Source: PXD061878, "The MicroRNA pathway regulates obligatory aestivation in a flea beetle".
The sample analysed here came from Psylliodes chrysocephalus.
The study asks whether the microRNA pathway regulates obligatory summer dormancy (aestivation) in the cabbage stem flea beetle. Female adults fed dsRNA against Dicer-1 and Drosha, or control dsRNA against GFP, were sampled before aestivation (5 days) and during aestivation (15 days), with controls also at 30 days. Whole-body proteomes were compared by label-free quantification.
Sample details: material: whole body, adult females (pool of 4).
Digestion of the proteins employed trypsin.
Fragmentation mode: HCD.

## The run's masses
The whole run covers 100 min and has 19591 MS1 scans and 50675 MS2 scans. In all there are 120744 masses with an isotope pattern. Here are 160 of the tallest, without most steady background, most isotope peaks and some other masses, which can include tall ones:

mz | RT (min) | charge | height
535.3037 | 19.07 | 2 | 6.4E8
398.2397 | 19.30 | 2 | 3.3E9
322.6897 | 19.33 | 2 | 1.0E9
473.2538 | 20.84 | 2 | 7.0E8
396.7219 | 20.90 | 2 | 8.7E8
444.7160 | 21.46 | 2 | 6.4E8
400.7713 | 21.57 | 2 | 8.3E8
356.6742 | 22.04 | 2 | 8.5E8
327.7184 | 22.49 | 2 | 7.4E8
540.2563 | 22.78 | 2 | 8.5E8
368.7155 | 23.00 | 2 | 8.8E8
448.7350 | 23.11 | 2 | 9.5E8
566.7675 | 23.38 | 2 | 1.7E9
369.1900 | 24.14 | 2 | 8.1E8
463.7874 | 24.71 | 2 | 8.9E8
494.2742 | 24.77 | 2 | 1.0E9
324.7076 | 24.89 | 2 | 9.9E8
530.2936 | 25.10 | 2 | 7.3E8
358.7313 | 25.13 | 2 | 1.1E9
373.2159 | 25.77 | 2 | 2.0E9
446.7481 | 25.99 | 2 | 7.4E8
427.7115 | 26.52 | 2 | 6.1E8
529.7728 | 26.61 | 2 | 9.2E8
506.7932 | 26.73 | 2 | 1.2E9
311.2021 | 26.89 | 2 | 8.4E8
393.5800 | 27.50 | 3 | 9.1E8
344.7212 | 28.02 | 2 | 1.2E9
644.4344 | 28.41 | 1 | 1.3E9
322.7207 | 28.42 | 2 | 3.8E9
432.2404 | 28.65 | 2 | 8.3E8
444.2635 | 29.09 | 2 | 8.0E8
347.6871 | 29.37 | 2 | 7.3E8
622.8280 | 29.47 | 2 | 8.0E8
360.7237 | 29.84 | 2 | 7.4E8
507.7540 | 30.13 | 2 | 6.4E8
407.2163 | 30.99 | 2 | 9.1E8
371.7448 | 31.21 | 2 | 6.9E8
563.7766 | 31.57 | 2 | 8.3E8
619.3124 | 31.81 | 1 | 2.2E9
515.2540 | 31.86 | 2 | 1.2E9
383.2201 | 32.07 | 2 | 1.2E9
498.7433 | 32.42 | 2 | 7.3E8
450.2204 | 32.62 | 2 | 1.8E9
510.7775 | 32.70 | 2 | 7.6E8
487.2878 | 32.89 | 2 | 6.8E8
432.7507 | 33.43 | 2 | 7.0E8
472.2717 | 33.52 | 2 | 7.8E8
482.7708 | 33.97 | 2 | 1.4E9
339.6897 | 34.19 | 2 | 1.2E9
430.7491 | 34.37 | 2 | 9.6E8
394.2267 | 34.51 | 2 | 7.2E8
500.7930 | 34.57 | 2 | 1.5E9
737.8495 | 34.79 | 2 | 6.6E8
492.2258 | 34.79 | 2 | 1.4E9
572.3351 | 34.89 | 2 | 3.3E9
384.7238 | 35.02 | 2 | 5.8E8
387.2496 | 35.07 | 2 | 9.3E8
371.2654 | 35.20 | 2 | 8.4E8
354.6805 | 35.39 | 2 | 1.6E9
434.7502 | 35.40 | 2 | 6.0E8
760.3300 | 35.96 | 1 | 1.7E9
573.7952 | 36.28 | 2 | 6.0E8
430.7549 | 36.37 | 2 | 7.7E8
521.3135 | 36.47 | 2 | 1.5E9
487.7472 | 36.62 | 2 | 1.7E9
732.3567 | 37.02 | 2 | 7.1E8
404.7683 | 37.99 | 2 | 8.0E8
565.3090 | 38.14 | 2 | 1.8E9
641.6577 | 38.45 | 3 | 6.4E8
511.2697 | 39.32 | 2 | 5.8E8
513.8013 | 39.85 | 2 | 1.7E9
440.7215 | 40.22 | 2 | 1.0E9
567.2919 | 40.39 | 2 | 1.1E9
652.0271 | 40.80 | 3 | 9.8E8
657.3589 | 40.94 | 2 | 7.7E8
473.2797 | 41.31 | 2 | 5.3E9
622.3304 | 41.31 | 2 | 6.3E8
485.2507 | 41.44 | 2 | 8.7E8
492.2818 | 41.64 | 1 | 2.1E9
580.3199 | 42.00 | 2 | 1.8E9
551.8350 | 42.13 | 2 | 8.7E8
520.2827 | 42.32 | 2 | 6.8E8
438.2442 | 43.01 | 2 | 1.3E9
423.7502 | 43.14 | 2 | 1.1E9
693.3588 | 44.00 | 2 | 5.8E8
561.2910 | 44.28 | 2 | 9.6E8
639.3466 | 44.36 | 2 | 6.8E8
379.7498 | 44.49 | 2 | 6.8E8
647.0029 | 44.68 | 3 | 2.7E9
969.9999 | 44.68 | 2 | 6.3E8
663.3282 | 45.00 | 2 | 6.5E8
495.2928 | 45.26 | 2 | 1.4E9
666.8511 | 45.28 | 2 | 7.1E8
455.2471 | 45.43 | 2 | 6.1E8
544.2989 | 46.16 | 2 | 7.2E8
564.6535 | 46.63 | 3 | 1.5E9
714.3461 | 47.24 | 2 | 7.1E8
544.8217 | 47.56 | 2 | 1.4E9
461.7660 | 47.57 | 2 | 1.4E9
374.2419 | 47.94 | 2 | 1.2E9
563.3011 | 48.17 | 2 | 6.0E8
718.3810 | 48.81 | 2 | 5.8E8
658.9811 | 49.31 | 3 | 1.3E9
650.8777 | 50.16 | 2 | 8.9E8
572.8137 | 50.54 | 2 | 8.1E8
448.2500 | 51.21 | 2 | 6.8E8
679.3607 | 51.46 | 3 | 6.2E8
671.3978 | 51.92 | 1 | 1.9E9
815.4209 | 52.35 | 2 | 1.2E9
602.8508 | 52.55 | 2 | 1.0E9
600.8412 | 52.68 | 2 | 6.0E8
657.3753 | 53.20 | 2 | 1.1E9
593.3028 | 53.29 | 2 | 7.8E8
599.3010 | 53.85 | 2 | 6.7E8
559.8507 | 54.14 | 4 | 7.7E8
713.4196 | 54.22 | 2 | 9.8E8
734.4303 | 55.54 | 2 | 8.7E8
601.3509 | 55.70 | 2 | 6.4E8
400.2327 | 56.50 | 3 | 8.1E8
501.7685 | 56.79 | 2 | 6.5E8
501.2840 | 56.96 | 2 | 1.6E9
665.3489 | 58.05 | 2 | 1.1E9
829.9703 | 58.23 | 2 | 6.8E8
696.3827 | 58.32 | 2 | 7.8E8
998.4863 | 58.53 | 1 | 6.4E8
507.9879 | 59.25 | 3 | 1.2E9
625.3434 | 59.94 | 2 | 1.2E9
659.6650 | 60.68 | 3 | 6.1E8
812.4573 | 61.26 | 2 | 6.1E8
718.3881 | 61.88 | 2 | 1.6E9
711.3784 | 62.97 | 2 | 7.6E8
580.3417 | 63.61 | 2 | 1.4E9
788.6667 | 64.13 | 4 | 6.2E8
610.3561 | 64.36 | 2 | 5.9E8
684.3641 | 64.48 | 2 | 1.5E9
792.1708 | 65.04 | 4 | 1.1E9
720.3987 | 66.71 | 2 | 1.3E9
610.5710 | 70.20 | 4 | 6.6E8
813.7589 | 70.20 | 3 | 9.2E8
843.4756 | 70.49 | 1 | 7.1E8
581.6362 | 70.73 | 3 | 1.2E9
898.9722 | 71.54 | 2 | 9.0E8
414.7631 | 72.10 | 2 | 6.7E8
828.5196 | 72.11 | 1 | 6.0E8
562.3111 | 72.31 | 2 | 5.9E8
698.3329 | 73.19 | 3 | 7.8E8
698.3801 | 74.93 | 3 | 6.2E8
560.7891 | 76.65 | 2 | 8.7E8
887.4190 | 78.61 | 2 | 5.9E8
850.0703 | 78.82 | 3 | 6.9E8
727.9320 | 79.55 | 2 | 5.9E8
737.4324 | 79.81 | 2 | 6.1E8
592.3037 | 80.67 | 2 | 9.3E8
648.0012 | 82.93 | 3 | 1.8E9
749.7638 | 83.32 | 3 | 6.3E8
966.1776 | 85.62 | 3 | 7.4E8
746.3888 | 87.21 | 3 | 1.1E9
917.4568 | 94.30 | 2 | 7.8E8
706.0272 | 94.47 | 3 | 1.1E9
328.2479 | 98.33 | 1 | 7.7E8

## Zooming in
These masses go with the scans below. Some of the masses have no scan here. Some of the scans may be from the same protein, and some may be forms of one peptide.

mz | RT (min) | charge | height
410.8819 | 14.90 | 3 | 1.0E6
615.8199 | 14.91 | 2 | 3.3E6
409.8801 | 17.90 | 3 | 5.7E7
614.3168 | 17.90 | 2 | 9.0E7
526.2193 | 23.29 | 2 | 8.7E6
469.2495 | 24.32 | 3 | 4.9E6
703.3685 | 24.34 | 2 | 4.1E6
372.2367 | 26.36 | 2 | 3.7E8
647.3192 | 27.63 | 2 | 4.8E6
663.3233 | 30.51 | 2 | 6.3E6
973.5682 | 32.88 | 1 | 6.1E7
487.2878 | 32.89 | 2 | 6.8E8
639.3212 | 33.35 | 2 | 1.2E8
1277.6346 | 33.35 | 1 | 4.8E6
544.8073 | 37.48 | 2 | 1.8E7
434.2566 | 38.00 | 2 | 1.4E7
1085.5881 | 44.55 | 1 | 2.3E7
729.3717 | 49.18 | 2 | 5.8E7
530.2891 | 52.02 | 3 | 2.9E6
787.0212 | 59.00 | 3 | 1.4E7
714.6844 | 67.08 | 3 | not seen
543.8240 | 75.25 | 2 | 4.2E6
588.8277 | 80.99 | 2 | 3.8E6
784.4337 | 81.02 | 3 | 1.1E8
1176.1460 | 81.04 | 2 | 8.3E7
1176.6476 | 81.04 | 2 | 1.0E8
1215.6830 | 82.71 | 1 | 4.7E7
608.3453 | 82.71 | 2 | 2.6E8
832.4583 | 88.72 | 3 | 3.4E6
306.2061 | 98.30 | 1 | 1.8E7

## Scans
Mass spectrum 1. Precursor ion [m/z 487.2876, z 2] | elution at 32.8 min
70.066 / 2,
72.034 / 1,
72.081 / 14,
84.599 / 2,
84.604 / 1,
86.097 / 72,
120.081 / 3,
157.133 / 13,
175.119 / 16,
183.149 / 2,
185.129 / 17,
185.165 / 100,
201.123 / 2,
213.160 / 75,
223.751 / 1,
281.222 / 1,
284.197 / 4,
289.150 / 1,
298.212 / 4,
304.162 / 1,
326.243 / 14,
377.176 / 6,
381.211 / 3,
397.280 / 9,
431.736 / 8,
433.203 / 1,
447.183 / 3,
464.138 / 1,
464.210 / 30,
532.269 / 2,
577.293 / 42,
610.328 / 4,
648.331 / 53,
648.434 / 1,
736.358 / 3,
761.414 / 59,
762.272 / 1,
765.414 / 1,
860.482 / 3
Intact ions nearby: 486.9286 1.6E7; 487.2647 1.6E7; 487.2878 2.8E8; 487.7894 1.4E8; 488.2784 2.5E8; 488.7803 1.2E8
Ion assignments:
175.119	y1 +R
377.176	y3 +SD
464.210	y4 +S
577.293	y5 +I
289.150	y5++
648.331	y6 +A
761.414	y7 +I
381.211	y7++
860.482	y8 +V
213.160	b2 +LV
326.243	b3 +I
397.280	b4 +A
447.183	y4-NH3
185.165	a2
157.133	IA-CO internal
185.129	IA internal
201.123	IS internal
284.197	VIA internal
298.212	IAI internal
72.081	imm V
86.097	imm L/I
Peptide matches:
1. LVIAISSDR - 99%

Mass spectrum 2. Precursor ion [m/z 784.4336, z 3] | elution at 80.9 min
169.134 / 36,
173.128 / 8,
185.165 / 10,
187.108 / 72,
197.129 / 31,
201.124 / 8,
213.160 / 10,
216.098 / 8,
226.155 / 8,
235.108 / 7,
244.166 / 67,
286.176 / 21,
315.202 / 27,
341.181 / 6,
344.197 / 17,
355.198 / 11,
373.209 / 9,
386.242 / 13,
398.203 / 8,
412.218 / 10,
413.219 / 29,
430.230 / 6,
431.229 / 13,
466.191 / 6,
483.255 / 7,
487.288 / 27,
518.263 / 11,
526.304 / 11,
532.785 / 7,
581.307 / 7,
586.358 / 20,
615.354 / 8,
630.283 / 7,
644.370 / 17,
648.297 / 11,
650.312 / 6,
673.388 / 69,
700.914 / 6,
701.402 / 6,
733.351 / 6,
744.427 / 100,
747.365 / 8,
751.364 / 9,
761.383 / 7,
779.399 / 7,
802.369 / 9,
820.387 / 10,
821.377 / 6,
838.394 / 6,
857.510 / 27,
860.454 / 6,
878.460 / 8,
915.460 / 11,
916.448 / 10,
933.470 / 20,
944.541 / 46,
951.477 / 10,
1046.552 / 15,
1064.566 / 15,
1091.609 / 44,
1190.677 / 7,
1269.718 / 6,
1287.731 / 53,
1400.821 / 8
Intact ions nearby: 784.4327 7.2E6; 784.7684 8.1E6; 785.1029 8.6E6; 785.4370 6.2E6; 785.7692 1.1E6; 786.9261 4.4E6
Ion assignments:
244.166	y2 +PK
315.202	y3 +A
386.242	y4 +A
487.288	y5 +T
586.358	y6 +V
673.388	y7 +S
744.427	y8 +A
857.510	y9 +L
944.541	y10 +S
1091.609	y11 +F
1190.677	y12 +V
1287.731	y13 +P
644.370	y13++
1400.821	y14 +L
700.914	y14++
187.108	b2 +SV
286.176	b3 +V
373.209	b4 +S
650.312	b6 +YN
751.364	b7 +T
838.394	b8 +S
951.477	b9 +I
1064.566	b10 +L
226.155	y2-H2O
1269.718	y13-H2O
355.198	b4-H2O
518.263	b5-H2O
733.351	b7-H2O
820.387	b8-H2O
933.470	b9-H2O
1046.552	b10-H2O
169.134	PV-CO internal
173.128	SI-CO internal
197.129	PV internal
201.124	SI internal
216.098	NT internal
235.108	FS internal
341.181	TAAP internal
344.197	PVF internal
431.229	PVFS internal
466.191	SYNT internal
615.354	PVFSLA internal
Peptide matches:
1. SVVSYNTSILPVFSLASVTAAPK - 99%

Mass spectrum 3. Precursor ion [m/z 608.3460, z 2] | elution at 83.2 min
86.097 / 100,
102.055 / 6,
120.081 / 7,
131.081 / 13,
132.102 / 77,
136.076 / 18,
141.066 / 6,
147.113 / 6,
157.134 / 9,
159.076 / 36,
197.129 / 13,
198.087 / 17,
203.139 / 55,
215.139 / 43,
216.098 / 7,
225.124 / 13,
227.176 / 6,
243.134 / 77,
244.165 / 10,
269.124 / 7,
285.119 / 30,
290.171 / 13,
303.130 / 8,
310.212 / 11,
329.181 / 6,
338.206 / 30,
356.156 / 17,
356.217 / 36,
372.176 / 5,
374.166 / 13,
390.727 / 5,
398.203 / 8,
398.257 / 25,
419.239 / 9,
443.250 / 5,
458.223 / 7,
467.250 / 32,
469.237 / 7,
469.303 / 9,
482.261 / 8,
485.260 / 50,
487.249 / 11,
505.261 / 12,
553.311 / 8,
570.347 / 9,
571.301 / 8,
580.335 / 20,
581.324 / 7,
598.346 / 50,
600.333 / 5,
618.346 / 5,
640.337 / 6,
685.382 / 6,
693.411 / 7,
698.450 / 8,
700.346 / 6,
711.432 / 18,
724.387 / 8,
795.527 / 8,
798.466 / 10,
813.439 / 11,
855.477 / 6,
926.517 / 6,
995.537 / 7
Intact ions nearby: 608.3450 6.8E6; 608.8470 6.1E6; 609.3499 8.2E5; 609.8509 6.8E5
Ion assignments:
132.102	y1 +L
203.139	y2 +A
290.171	y3 +S
505.261	y6 +SGA
618.346	y7 +I
243.134	b2 +EL
356.217	b3 +I
485.260	b4 +E
598.346	b5 +I
711.432	b6 +I
798.466	b7 +S
855.477	b8 +G
926.517	b9 +A
487.249	y6-H2O
600.333	y7-H2O
225.124	b2-H2O
338.206	b3-H2O
467.250	b4-H2O
580.335	b5-H2O
693.411	b6-H2O
995.537	b10-H2O
102.055	a1
215.139	a2
570.347	a5
131.081	AS-CO internal
141.066	AS-H2O internal
159.076	AS internal
198.087	SGA-H2O internal
216.098	SGA internal
227.176	LI internal
303.130	SGAS internal
329.181	ISGA internal
443.250	EIIS internal
469.303	LIEI internal
86.097	imm L/I
Peptide matches:
1. ELIEIISGASAL - 99%

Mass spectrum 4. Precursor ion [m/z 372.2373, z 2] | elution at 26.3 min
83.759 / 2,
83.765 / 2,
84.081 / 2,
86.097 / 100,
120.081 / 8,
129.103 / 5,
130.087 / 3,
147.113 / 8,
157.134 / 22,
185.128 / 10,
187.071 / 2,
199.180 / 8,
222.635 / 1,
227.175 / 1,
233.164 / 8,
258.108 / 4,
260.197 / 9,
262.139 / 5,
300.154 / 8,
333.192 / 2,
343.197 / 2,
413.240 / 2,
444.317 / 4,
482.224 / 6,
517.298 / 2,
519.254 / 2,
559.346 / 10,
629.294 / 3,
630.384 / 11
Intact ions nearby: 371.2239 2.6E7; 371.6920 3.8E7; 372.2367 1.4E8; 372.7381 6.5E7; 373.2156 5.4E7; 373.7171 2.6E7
Ion assignments:
147.113	y1 +K
260.197	y2 +L
444.317	y4 +AI
559.346	y5 +D
630.384	y6 +A
185.128	b2 +LA
300.154	b3 +D
129.103	y1-H2O
130.087	y1-NH3
157.134	a2
187.071	AD internal
199.180	IL-CO internal
227.175	IL internal
258.108	ADA internal
413.240	DAIL internal
84.081	imm K-NH3
86.097	imm L/I
Peptide matches:
1. LADAILK - 60%

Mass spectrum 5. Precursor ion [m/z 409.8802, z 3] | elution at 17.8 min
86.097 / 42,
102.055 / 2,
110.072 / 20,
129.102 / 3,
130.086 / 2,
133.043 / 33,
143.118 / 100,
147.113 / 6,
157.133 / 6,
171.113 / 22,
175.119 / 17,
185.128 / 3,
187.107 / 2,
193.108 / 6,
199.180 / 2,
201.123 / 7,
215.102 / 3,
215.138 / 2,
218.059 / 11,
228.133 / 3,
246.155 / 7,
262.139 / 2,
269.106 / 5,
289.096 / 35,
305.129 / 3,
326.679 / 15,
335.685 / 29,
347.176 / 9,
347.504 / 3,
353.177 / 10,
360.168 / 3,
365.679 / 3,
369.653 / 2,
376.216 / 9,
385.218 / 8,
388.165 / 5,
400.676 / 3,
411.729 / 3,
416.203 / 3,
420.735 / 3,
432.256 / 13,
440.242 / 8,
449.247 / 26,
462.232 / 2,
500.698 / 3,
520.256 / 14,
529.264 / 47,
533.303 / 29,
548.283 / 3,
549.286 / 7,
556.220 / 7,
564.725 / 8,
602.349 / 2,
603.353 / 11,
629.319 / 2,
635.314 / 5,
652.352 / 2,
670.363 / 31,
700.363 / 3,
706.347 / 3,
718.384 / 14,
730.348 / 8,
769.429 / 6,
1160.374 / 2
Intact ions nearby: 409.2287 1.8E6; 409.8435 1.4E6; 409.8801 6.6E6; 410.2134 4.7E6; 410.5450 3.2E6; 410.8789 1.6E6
Ion assignments:
175.119	y1 +R
246.155	y2 +A
432.256	y4 +SV
533.303	y5 +T
670.363	y6 +H
335.685	y6++
769.429	y7 +V
385.218	y7++
420.735	y8++ +A
449.247	y9++ +G
529.264	y10++ +C[+57.0215]
353.177	y10+++
171.113	b2 +GL
388.165	b4 +C[+57.0215]G
652.352	y6-H2O
326.679	y6-H2O++
376.216	y7-H2O++
411.729	y8-H2O++
440.242	y9-H2O++
520.256	y10-H2O++
143.118	a2
360.168	a4
187.107	SV internal
218.059	C[+57.0215]G internal
228.133	GAV internal
289.096	C[+57.0215]GA internal
86.097	imm L/I
110.072	imm H
133.043	imm C(cam)
Peptide matches:
1. GLC[+57.0215]GAVHTSVAR - 99%

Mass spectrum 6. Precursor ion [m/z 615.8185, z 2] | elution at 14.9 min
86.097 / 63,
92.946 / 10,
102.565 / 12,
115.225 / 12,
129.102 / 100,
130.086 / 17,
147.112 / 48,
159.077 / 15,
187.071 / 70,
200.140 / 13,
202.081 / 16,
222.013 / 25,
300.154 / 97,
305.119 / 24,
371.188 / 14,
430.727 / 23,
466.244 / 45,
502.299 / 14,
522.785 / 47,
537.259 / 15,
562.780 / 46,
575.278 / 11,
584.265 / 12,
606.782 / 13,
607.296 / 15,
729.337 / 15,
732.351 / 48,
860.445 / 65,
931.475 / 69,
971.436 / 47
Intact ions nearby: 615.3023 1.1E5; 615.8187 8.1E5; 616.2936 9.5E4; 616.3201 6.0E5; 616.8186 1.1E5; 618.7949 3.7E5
Ion assignments:
147.112	y1 +K
502.299	y4 +QNI
732.351	y6 +DD
860.445	y7 +K
430.727	y7++
931.475	y8 +A
466.244	y8++
522.785	y9++ +L
187.071	b2 +GE
300.154	b3 +L
371.188	b4 +A
729.337	b7 +KDD
971.436	b9 +QN
129.102	y1-H2O
130.086	y1-NH3
159.077	a2
607.296	p-NH3++
200.140	AK internal
86.097	imm L/I
Peptide matches:
1. GELAKDDQNIK - 99%

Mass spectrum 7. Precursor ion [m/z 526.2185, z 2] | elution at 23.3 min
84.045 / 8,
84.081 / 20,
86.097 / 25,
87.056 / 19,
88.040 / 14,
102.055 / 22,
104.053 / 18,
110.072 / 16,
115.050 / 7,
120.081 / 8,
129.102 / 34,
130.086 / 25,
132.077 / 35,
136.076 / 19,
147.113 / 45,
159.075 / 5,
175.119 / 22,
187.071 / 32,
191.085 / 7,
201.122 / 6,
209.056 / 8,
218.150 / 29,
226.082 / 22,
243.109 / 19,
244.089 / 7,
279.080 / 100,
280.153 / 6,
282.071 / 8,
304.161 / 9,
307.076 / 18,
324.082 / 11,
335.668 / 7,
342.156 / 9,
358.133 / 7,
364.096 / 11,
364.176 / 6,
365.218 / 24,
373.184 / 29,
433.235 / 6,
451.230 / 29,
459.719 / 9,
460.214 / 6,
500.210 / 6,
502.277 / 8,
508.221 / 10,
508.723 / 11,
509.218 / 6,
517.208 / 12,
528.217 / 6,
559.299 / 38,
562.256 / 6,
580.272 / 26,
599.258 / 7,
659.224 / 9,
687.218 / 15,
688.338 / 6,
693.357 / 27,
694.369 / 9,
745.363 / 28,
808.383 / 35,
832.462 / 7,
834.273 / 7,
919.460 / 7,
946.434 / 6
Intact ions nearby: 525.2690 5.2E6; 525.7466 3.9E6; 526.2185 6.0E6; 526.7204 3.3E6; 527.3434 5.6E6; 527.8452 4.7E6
Ion assignments:
147.113	y1 +K
218.150	y2 +A
365.218	y3 +F
502.277	y4 +H
559.299	y5 +G
280.153	y5++
688.338	y6 +E
745.363	y7 +G
373.184	y7++
307.076	b2 +C[+39.9949]Y
364.096	b3 +G
687.218	b6 +EGH
129.102	y1-H2O
130.086	y1-NH3
201.122	y2-NH3
335.668	y6-H2O++
364.176	y7-H2O++
279.080	a2
659.224	a6
517.208	p-H2O++
159.075	GE-CO internal
187.071	GE internal
342.156	GHF internal
84.045	imm E-H2O
84.081	imm K-NH3
102.055	imm E
110.072	imm H
120.081	imm F
136.076	imm Y
Peptide matches:
1. C[+39.9949]YGEGHFAK - 75%

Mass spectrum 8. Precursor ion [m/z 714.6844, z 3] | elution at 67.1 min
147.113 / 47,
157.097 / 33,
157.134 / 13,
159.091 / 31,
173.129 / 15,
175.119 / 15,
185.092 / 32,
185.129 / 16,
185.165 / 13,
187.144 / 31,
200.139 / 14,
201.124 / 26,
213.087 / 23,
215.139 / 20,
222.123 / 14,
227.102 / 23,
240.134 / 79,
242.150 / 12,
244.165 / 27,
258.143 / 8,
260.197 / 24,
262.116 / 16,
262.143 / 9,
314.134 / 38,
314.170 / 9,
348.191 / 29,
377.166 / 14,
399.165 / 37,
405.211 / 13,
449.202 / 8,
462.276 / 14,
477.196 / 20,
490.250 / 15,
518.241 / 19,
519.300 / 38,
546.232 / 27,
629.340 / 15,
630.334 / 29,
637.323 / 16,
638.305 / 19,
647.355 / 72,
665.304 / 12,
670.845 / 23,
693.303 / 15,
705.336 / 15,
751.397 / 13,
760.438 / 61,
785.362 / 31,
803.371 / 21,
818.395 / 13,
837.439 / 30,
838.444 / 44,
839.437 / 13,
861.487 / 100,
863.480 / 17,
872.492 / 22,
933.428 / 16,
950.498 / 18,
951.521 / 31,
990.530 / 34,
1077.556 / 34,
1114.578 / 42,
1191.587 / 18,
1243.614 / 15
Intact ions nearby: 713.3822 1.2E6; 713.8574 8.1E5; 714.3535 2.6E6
Ion assignments:
147.113	y1 +K
260.197	y2 +L
519.300	y4 +C[+57.0215]V
647.355	y5 +Q
760.438	y6 +I
861.487	y7 +T
990.530	y8 +E
1077.556	y9 +S
258.143	b2 +EK
803.371	b6
630.334	y5-NH3
240.134	b2-H2O
227.102	b4-NH3++
785.362	b6-H2O
185.092	PD-CO internal
187.144	TI-CO internal
213.087	PD internal
215.139	TI internal
242.150	IQ internal
399.165	PDW internal
546.232	PDWF internal
693.303	PDWFF internal
159.091	imm W
Peptide matches:
1. EKPDWFFNSETIQC[+57.0215]VLK at M+1 - 99%

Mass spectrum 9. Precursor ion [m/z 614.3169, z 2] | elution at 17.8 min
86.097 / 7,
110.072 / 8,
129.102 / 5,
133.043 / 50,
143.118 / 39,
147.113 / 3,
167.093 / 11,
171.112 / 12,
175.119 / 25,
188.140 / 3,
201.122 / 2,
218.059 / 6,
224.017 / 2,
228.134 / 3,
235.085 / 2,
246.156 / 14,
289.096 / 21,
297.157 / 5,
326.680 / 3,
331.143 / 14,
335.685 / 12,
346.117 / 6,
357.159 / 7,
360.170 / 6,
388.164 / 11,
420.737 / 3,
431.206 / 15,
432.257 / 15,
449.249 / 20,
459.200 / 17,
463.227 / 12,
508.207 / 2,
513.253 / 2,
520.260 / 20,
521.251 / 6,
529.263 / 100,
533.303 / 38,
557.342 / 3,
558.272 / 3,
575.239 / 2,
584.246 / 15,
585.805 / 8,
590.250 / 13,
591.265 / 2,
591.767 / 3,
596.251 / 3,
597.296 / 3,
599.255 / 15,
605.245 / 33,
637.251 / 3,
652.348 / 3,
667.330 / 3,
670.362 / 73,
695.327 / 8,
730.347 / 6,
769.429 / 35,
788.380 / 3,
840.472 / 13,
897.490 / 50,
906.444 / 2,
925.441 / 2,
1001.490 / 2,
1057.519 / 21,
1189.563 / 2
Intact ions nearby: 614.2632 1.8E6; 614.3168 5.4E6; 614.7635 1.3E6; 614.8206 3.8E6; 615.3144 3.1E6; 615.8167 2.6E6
Same neutral mass as scan 5, in a different charge state and at about the same time. Recurring here: scan 5's y4, y5, y6, y6++, y7, y8++, y9++ and y10++.
Ion assignments:
175.119	y1 +R
246.156	y2 +A
432.257	y4 +SV
533.303	y5 +T
670.362	y6 +H
335.685	y6++
769.429	y7 +V
840.472	y8 +A
420.737	y8++
897.490	y9 +G
449.249	y9++
1057.519	y10 +C[+57.0215]
529.263	y10++
585.805	y11++ +L
171.112	b2 +GL
331.143	b3 +C[+57.0215]
388.164	b4 +G
459.200	b5 +A
558.272	b6 +V
695.327	b7 +H
652.348	y6-H2O
326.680	y6-H2O++
520.260	y10-H2O++
143.118	a2
360.170	a4
431.206	a5
667.330	a7
218.059	C[+57.0215]G internal
228.134	GAV internal
289.096	C[+57.0215]GA internal
86.097	imm L/I
110.072	imm H
133.043	imm C(cam)
Peptide matches:
1. GLC[+57.0215]GAVHTSVAR - 99%

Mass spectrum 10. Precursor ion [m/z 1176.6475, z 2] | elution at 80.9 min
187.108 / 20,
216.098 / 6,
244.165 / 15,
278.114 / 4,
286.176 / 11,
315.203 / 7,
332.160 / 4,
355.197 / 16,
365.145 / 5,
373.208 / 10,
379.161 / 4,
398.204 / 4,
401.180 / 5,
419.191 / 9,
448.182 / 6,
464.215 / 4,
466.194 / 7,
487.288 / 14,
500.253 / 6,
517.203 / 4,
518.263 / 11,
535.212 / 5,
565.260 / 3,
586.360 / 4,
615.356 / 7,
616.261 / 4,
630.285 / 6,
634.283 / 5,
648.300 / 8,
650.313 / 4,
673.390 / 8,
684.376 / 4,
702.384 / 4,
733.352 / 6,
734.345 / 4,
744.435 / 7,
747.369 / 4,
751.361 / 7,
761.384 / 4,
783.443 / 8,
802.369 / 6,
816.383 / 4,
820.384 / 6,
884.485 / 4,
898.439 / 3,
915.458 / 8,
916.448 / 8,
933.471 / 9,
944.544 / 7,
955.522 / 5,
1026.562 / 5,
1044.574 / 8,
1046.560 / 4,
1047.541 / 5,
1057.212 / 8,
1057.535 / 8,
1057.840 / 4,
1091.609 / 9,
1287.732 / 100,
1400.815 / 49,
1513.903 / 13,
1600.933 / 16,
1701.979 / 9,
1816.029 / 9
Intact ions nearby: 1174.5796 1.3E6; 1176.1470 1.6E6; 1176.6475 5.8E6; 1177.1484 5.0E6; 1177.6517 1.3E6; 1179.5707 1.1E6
Ion assignments:
244.165	y2 +PK
315.203	y3 +A
487.288	y5 +TA
586.360	y6 +V
673.390	y7 +S
944.544	y10 +SLA
1091.609	y11 +F
1287.732	y13 +PV
1400.815	y14 +L
1513.903	y15 +I
1600.933	y16 +S
1701.979	y17 +T
1816.029	y18 +N
187.108	b2 +SV
286.176	b3 +V
373.208	b4 +S
650.313	b6 +YN
751.361	b7 +T
355.197	b4-H2O
518.263	b5-H2O
733.352	b7-H2O
820.384	b8-H2O
933.471	b9-H2O
1046.560	b10-H2O
1047.541	b10-NH3
216.098	NT internal
278.114	YN internal
365.145	SYN internal
379.161	YNT internal
464.215	VSYN internal
466.194	SYNT internal
Peptide matches:
1. SVVSYNTSILPVFSLASVTAAPK at M+1 - 99%

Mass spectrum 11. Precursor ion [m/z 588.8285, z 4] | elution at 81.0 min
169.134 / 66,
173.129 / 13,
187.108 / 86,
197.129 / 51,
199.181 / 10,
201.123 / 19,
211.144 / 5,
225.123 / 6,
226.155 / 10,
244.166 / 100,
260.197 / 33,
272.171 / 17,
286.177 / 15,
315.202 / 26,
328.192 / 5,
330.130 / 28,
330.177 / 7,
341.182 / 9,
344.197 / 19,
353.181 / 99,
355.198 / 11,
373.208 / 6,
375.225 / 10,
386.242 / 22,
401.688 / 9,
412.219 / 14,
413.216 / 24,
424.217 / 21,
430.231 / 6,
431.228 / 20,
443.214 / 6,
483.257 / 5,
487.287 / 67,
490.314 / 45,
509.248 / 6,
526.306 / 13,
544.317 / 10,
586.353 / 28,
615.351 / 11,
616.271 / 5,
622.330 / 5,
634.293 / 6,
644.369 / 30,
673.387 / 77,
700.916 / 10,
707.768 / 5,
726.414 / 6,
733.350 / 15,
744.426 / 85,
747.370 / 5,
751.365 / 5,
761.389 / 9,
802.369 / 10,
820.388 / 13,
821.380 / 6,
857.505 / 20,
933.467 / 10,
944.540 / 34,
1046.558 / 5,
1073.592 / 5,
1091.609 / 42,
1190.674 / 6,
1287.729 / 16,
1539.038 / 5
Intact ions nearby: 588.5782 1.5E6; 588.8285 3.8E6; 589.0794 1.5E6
Ion assignments:
244.166	y2 +PK
315.202	y3 +A
386.242	y4 +A
487.287	y5 +T
586.353	y6 +V
673.387	y7 +S
744.426	y8 +A
857.505	y9 +L
944.540	y10 +S
1091.609	y11 +F
1190.674	y12 +V
1287.729	y13 +P
644.369	y13++
700.916	y14++ +L
187.108	b2 +SV
286.177	b3 +V
373.208	b4 +S
751.365	b7 +YNT
226.155	y2-H2O
328.192	y7-H2O++
726.414	y8-H2O
1073.592	y11-H2O
355.198	b4-H2O
733.350	b7-H2O
820.388	b8-H2O
933.467	b9-H2O
1046.558	b10-H2O
169.134	PV-CO internal
173.129	SI-CO internal
197.129	PV internal
201.123	SI internal
211.144	LP internal
341.182	TAAP internal
344.197	PVF internal
431.228	PVFS internal
615.351	PVFSLA internal
Peptide matches:
1. SVVSYNTSILPVFSLASVTAAPK at M+1 - 99%

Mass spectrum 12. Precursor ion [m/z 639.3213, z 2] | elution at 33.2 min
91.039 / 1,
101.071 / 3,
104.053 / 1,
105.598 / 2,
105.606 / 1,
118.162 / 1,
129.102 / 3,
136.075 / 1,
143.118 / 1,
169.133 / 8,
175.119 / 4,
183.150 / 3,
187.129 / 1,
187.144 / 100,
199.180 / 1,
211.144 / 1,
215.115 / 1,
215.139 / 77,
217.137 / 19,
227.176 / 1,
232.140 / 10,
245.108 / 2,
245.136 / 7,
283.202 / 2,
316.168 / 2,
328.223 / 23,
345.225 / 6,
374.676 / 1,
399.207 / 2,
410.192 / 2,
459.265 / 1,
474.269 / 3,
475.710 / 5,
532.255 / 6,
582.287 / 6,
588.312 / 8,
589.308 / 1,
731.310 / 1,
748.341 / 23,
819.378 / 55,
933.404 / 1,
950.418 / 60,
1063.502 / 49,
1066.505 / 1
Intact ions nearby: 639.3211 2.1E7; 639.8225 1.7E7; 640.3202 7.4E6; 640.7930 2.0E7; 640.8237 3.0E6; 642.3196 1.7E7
Ion assignments:
175.119	y1 +R
232.140	y2 +G
345.225	y3 +I
474.269	y4 +E
588.312	y5 +N
748.341	y6 +C[+57.0215]
374.676	y6++
819.378	y7 +A
410.192	y7++
950.418	y8 +M
475.710	y8++
1063.502	y9 +I
532.255	y9++
215.139	b2 +TI
328.223	b3 +I
459.265	b4 +M
215.115	y2-NH3
731.310	y6-NH3
187.144	a2
199.180	II-CO internal
227.176	II internal
316.168	IMA internal
104.053	imm M
Peptide matches:
1. TIIMAC[+57.0215]NEIGR - 99%

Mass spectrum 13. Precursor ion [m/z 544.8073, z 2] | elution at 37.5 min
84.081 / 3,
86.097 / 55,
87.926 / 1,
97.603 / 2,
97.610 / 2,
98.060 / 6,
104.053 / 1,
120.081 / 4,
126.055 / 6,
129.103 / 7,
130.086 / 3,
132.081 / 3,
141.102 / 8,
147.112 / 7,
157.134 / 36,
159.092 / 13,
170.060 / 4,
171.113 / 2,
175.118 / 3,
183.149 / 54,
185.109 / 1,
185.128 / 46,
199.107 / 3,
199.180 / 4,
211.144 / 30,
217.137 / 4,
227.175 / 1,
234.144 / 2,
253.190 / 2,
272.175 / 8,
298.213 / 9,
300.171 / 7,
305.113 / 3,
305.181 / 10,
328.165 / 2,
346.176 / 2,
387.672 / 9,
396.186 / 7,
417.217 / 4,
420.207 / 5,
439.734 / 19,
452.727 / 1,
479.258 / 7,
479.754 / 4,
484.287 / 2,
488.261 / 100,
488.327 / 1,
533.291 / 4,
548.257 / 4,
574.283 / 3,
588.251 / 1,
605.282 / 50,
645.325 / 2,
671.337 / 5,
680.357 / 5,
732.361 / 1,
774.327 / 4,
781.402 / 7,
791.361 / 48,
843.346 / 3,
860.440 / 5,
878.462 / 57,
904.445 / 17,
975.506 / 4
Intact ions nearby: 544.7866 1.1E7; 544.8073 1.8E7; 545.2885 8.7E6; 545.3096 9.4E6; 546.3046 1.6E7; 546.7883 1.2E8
Ion assignments:
147.112	y1 +K
234.144	y2 +S
305.181	y3 +A
420.207	y4 +D
533.291	y5 +I
680.357	y6 +F
781.402	y7 +T
878.462	y8 +P
439.734	y8++
975.506	y9 +P
488.261	y9++
211.144	b2 +LP
129.103	y1-H2O
130.086	y1-NH3
860.440	y8-H2O
479.258	y9-H2O++
479.754	y9-NH3++
183.149	a2
171.113	PT-CO internal
199.107	PT internal
328.165	PTF-H2O internal
346.176	PTF internal
574.283	PTFID internal
645.325	PTFIDA internal
671.337	PPTFID internal
84.081	imm K-NH3
86.097	imm L/I
120.081	imm F
Peptide matches:
1. LPPTFIDASK - 90%
Probably mixed in: AIIWGMQNR (2+), giving y1 175.118, b2 185.128, b3 298.213, y3 417.217, b4 484.287, y4 548.257, y5 605.282, y6 791.361, y7 904.445

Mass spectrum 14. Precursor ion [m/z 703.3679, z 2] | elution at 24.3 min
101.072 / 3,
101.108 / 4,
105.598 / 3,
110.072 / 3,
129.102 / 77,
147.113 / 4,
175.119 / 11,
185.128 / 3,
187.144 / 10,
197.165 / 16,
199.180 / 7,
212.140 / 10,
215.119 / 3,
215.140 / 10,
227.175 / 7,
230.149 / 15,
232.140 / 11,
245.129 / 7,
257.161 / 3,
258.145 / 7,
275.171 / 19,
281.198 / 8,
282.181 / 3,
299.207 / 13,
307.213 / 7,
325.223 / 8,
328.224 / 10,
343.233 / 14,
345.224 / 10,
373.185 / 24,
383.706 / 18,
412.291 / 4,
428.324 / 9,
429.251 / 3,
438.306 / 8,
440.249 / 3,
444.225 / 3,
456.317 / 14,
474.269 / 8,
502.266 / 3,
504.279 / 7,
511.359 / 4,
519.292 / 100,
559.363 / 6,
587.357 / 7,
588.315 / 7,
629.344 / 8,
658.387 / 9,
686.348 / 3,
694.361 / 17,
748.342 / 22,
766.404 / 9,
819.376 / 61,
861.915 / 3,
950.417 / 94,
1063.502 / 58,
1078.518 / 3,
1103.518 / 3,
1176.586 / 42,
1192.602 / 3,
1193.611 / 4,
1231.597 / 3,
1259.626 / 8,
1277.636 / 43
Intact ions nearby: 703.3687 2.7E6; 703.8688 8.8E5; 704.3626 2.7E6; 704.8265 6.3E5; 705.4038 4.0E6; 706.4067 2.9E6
Compared with scan 12, the neutral mass is about 128.09 Da heavier. The peaks in common include scan 12's y2, y3, y4, y5, y6, y7, y8 and y9. Shifted by that mass: that scan's b2 to 343.233 (b3 here), b3 to 456.317 (b4 here), b4 to 587.357 (b5 here).
Ion assignments:
175.119	y1 +R
232.140	y2 +G
345.224	y3 +I
474.269	y4 +E
588.315	y5 +N
748.342	y6 +C[+57.0215]
819.376	y7 +A
950.417	y8 +M
1063.502	y9 +I
1176.586	y10 +I
1277.636	y11 +T
230.149	b2 +KT
343.233	b3 +I
456.317	b4 +I
587.357	b5 +M
1259.626	y11-H2O
212.140	b2-H2O
325.223	b3-H2O
438.306	b4-H2O
101.108	a1
428.324	a4
559.363	a5
694.361	p-H2O++
187.144	TI-CO internal
199.180	II-CO internal
215.140	TI internal
227.175	II internal
245.129	IM internal
328.224	TII internal
429.251	IIMA internal
Peptide matches:
1. KTIIMAC[+57.0215]NEIGR - 99%

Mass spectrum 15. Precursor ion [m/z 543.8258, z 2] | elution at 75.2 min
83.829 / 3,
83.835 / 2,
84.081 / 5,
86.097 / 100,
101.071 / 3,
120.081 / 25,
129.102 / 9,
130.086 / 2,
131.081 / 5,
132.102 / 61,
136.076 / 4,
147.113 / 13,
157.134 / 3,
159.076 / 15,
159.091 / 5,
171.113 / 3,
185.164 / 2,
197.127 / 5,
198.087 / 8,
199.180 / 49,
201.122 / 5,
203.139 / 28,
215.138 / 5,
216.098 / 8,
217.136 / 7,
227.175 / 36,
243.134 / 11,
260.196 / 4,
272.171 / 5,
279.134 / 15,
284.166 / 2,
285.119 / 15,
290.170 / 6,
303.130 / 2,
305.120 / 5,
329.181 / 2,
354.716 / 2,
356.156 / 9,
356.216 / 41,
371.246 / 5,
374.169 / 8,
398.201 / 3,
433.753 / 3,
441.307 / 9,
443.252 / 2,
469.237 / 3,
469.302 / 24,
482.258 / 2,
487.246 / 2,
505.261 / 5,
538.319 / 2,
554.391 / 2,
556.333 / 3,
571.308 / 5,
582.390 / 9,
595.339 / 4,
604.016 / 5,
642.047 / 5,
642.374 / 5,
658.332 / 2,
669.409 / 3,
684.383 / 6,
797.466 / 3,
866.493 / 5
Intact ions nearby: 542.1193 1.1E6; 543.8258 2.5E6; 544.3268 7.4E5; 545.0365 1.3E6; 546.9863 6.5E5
Relative to scan 3, the neutral mass is about 129.04 Da lighter. The peaks in common include scan 3's y1, y2, y3 and y6. Shifted by that mass: that scan's b3 to 227.175 (b2 here), b4 to 356.216 (b3 here), b5 to 469.302 (b4 here), b6 to 582.390 (b5 here), b9 to 797.466 (b8 here).
Ion assignments:
132.102	y1 +L
203.139	y2 +A
290.170	y3 +S
505.261	y6 +SGA
227.175	b2 +LI
356.216	b3 +E
469.302	b4 +I
582.390	b5 +I
669.409	b6 +S
797.466	b8 +GA
487.246	y6-H2O
866.493	b9-H2O
199.180	a2
441.307	a4
554.391	a5
131.081	AS-CO internal
159.076	AS internal
198.087	SGA-H2O internal
201.122	IS internal
215.138	IE-CO internal
216.098	SGA internal
243.134	IE internal
303.130	SGAS internal
329.181	ISGA internal
443.252	EIIS internal
86.097	imm L/I
Peptide matches:
1. LIEIISGASAL - 99%

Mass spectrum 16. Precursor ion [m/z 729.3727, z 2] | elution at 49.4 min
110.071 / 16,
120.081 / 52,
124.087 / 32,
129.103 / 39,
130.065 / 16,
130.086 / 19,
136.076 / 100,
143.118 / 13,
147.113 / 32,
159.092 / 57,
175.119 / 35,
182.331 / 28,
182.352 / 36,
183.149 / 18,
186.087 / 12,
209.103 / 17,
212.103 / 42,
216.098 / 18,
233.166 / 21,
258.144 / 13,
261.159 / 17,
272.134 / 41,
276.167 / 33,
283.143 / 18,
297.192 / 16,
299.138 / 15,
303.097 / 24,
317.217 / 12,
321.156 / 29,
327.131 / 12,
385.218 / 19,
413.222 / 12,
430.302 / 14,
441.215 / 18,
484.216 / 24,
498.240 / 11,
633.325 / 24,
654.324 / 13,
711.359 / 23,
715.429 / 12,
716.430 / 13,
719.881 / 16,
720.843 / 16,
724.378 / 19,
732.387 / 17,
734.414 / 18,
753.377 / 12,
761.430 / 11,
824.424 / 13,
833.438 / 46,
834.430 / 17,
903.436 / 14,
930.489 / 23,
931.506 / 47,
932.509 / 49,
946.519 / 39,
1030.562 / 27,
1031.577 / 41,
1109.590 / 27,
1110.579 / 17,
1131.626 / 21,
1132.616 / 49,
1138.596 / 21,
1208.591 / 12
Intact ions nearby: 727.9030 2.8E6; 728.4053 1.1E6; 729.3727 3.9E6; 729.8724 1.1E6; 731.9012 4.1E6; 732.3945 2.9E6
Ion assignments:
175.119	y1 +R
276.167	y2 +T
633.325	y5 +IED
732.387	y6 +V
833.438	y7 +T
946.519	y8 +I
1109.590	y9 +Y
186.087	b3 +AGG
136.076	imm Y
Peptide matches:
1. AGGYYITVIEDTR - 90%

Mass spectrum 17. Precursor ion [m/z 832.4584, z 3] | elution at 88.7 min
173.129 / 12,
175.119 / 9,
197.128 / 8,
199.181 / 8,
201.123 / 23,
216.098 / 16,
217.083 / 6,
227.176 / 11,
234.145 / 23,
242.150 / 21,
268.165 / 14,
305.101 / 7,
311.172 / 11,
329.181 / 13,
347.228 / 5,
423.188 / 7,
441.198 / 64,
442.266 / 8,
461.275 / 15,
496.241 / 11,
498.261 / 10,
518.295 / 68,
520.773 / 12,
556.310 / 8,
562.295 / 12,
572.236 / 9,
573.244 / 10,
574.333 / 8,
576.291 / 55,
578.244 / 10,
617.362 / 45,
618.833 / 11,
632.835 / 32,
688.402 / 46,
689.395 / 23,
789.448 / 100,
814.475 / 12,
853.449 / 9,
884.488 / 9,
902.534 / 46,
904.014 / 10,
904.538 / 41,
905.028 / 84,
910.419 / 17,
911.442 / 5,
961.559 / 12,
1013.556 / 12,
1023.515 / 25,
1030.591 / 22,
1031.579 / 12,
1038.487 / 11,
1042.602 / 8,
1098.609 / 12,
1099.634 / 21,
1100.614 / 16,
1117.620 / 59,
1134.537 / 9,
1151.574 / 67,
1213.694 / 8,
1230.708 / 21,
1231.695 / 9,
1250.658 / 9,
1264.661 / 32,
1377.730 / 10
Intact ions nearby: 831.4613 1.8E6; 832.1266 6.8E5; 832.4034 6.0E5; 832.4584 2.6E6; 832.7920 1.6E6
Ion assignments:
234.145	y2 +SK
347.228	y3 +I
461.275	y4 +N
518.295	y5 +G
617.362	y6 +V
688.402	y7 +A
789.448	y8 +T
902.534	y9 +L
1030.591	y10 +Q
1117.620	y11 +S
1230.708	y12 +L
201.123	b2 +LS
578.244	b5 +DFD
1023.515	b9
1151.574	b10 +Q
576.291	b10++
1264.661	b11 +I
632.835	b11++
1377.730	b12 +L
1013.556	y10-NH3
1213.694	y12-NH3
1134.537	b10-NH3
173.129	a2
199.181	IL-CO internal
216.098	SQ internal
227.176	IL internal
242.150	LQ internal
311.172	LSQ-H2O internal
329.181	LSQ internal
442.266	QILS internal
Peptide matches:
1. LSDFDKGFLQILSQLTAVGNISK at M+1 - 99%

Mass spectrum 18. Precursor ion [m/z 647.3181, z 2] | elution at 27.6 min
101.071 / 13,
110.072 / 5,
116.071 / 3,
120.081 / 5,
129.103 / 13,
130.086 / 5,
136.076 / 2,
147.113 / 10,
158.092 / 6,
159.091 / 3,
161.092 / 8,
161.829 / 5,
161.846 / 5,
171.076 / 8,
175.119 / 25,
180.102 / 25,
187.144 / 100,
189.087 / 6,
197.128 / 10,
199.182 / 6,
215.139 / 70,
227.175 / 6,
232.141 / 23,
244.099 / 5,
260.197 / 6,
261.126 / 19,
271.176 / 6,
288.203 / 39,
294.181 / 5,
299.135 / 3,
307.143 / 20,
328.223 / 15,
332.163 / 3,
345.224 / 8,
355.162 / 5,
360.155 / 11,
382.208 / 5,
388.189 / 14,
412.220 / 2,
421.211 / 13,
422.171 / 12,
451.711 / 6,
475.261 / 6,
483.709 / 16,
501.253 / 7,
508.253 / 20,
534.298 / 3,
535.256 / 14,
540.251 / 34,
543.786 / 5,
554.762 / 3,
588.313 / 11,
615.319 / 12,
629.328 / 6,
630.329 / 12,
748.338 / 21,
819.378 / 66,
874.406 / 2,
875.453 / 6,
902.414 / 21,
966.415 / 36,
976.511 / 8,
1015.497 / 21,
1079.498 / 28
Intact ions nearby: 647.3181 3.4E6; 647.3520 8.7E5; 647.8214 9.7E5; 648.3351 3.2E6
Relative to scan 12, this peptide measures about 15.99 Da heavier. Recurring here: scan 12's b2, b3, y1, y2, y3, y5, y6 and y7. Shifted by that mass, divided by the ion's charge: scan 12's b4 to 475.261, y8 to 966.415, y8++ to 483.709, y9 to 1079.498, y9++ to 540.251.
Ion assignments:
175.119	y1 +R
232.141	y2 +G
345.224	y3 +I
588.313	y5 +NE
748.338	y6 +C[+57.0215]
819.378	y7 +A
966.415	y8 +M[+15.9949]
483.709	y8++
1079.498	y9 +I
540.251	y9++
215.139	b2 +TI
328.223	b3 +I
475.261	b4 +M[+15.9949]
158.092	y1-NH3
902.414	y8-CH4SO
451.711	y8-CH4SO++
1015.497	y9-CH4SO
508.253	y9-CH4SO++
197.128	b2-H2O
187.144	a2
615.319	p-CH4SO++
199.182	II-CO internal
227.175	II internal
261.126	IM[+15.9949] internal
332.163	IM[+15.9949]A internal
Peptide matches:
1. TIIM[+15.9949]AC[+57.0215]NEIGR - 99%

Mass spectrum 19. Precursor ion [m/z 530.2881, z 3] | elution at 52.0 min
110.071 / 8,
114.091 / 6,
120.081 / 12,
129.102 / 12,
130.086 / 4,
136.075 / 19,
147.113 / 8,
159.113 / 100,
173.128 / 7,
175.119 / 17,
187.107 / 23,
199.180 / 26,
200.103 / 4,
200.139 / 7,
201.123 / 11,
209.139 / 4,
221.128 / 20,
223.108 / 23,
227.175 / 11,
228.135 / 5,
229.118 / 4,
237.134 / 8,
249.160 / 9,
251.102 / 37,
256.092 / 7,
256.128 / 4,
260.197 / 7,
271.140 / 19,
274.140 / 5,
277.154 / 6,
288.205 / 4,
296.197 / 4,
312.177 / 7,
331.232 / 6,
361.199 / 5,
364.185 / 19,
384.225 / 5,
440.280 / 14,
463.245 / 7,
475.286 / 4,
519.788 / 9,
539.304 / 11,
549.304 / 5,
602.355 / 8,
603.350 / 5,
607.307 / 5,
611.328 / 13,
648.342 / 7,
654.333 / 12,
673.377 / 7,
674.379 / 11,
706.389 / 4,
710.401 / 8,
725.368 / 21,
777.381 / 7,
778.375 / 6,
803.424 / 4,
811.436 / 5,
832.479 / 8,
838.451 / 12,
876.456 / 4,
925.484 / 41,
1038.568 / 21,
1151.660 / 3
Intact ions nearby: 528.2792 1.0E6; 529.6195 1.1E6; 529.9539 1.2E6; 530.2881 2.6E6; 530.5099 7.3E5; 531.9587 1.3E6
Ion assignments:
175.119	y1 +R
312.177	y2 +H
539.304	y4 +NI
654.333	y5 +D
725.368	y6 +A
838.451	y7 +L
925.484	y8 +S
463.245	y8++
1038.568	y9 +I
519.788	y9++
1151.660	y10 +I
187.107	b2 +SV
274.140	b3 +S
256.128	b3-H2O
159.113	a2
173.128	IS-CO internal
199.180	II-CO internal
200.139	NI-CO internal
201.123	IS internal
223.108	SY-CO internal
227.175	II internal
228.135	NI internal
249.160	YI-CO internal
251.102	SY internal
277.154	YI internal
364.185	SYI internal
110.071	imm H
136.075	imm Y
Peptide matches:
1. SVSYIISLADNIHR at M+1 - 99%

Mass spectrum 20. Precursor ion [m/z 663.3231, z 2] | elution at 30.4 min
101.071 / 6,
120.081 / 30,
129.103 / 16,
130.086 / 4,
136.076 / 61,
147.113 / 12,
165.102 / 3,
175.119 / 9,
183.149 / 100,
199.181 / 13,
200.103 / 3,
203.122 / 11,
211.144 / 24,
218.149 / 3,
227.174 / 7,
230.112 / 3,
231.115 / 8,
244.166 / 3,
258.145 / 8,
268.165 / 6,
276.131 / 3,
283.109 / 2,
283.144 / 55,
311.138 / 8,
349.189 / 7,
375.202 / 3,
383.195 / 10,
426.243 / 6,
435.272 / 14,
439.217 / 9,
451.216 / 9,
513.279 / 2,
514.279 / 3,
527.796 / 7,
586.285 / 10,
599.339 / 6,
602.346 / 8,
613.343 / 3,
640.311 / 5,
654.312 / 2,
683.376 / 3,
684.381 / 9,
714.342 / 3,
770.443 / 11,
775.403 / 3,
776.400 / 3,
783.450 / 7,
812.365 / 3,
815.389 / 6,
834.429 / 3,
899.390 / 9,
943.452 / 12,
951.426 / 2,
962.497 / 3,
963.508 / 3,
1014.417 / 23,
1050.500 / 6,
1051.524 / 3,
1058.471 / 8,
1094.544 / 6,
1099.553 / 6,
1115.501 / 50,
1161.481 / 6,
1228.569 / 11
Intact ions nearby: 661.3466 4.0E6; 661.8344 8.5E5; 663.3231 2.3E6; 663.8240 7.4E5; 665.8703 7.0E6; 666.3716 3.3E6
Ion assignments:
147.113	y1 +K
439.217	y3 +YE
586.285	y4 +F
714.342	y5 +Q
815.389	y6 +T
943.452	y8 +GA
1058.471	y9 +D
1115.501	y10 +G
1228.569	y11 +I
211.144	b2 +PI
268.165	b3 +G
383.195	b4 +D
1050.500	b10
129.103	y1-H2O
130.086	y1-NH3
258.145	y2-H2O
183.149	a2
654.312	p-H2O++
230.112	TQ internal
276.131	QF internal
283.144	FY-CO internal
311.138	FY internal
101.071	imm Q
120.081	imm F
136.076	imm Y
Peptide matches:
1. PIGDGATQFYEK - 99%

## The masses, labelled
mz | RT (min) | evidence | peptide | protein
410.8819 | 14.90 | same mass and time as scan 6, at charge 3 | GELAKDDQNIK | ATP synthase subunit gamma (A0A9P0D5V1)
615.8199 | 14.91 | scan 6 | GELAKDDQNIK | ATP synthase subunit gamma (A0A9P0D5V1)
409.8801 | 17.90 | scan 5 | GLC[+57.0215]GAVHTSVAR | ATP synthase subunit gamma (A0A9P0D5V1)
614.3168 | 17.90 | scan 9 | GLC[+57.0215]GAVHTSVAR | ATP synthase subunit gamma (A0A9P0D5V1)
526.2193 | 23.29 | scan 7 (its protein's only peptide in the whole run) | C[+39.9949]YGEGHFAK (uncertain) | CCHC-type domain-containing protein (A0A9P0G9W3), if the peptide is right (rests on one peptide)
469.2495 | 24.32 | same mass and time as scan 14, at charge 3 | KTIIMAC[+57.0215]NEIGR | ATP synthase subunit gamma (A0A9P0D5V1)
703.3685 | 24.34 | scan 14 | KTIIMAC[+57.0215]NEIGR | ATP synthase subunit gamma (A0A9P0D5V1)
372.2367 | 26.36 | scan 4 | LADAILK (uncertain) | ATP synthase subunit gamma (A0A9P0D5V1), if the peptide is right
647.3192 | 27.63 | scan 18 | TIIM[+15.9949]AC[+57.0215]NEIGR | ATP synthase subunit gamma (A0A9P0D5V1)
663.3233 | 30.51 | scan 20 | PIGDGATQFYEK | ATP synthase subunit gamma (A0A9P0D5V1)
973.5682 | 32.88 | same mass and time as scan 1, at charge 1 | LVIAISSDR | ATP synthase subunit gamma (A0A9P0D5V1)
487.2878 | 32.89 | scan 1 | LVIAISSDR | ATP synthase subunit gamma (A0A9P0D5V1)
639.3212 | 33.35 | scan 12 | TIIMAC[+57.0215]NEIGR | ATP synthase subunit gamma (A0A9P0D5V1)
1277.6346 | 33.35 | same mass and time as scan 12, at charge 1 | TIIMAC[+57.0215]NEIGR | ATP synthase subunit gamma (A0A9P0D5V1)
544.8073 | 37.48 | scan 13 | LPPTFIDASK | ATP synthase subunit gamma (A0A9P0D5V1)
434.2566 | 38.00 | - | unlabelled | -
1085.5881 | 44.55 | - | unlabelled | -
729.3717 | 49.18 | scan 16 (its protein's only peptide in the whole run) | AGGYYITVIEDTR | Glucosamine 6-phosphate N-acetyltransferase (A0A9P0CT57) (rests on one peptide)
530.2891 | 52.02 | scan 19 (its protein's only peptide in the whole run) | SVSYIISLADNIHR at M+1 | Histone deacetylase domain-containing protein (A0A9P0CH54) (rests on one peptide)
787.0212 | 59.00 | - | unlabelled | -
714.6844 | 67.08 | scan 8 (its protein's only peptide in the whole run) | EKPDWFFNSETIQC[+57.0215]VLK at M+1 | Histone deacetylase domain-containing protein (A0A9P0CH54) (rests on one peptide)
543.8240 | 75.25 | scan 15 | LIEIISGASAL | ATP synthase subunit gamma (A0A9P0D5V1)
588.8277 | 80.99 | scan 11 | SVVSYNTSILPVFSLASVTAAPK at M+1 | ATP synthase subunit gamma (A0A9P0D5V1)
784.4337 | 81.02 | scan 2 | SVVSYNTSILPVFSLASVTAAPK | ATP synthase subunit gamma (A0A9P0D5V1)
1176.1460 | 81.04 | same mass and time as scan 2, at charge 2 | SVVSYNTSILPVFSLASVTAAPK | ATP synthase subunit gamma (A0A9P0D5V1)
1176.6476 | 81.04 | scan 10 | SVVSYNTSILPVFSLASVTAAPK at M+1 | ATP synthase subunit gamma (A0A9P0D5V1)
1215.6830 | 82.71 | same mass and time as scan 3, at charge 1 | ELIEIISGASAL | ATP synthase subunit gamma (A0A9P0D5V1)
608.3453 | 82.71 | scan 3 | ELIEIISGASAL | ATP synthase subunit gamma (A0A9P0D5V1)
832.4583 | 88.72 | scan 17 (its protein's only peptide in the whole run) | LSDFDKGFLQILSQLTAVGNISK at M+1 | Glucosamine 6-phosphate N-acetyltransferase (A0A9P0CT57) (rests on one peptide)
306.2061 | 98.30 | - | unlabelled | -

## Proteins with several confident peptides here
- Scans 1, 2, 3, 5, 6, 9, 10, 11, 12, 13, 14, 15, 18 and 20: 10 peptides of ATP synthase subunit gamma (PSYICH_LOCUS10822, A0A9P0D5V1). These scans cover residues 70-81, 94-114, 118-128, 146-167, 191-213 and 285-296 of its 296 residues. Scan 4 may belong here too.
- Scans 8 and 19: 2 peptides of Histone deacetylase domain-containing protein (PSYICH_LOCUS4356, A0A9P0CH54). These scans cover residues 577-607 of its 899 residues.
- Scans 16 and 17: 2 peptides of Glucosamine 6-phosphate N-acetyltransferase (PSYICH_LOCUS8234, A0A9P0CT57). These scans cover residues 60-82 and 95-107 of its 204 residues.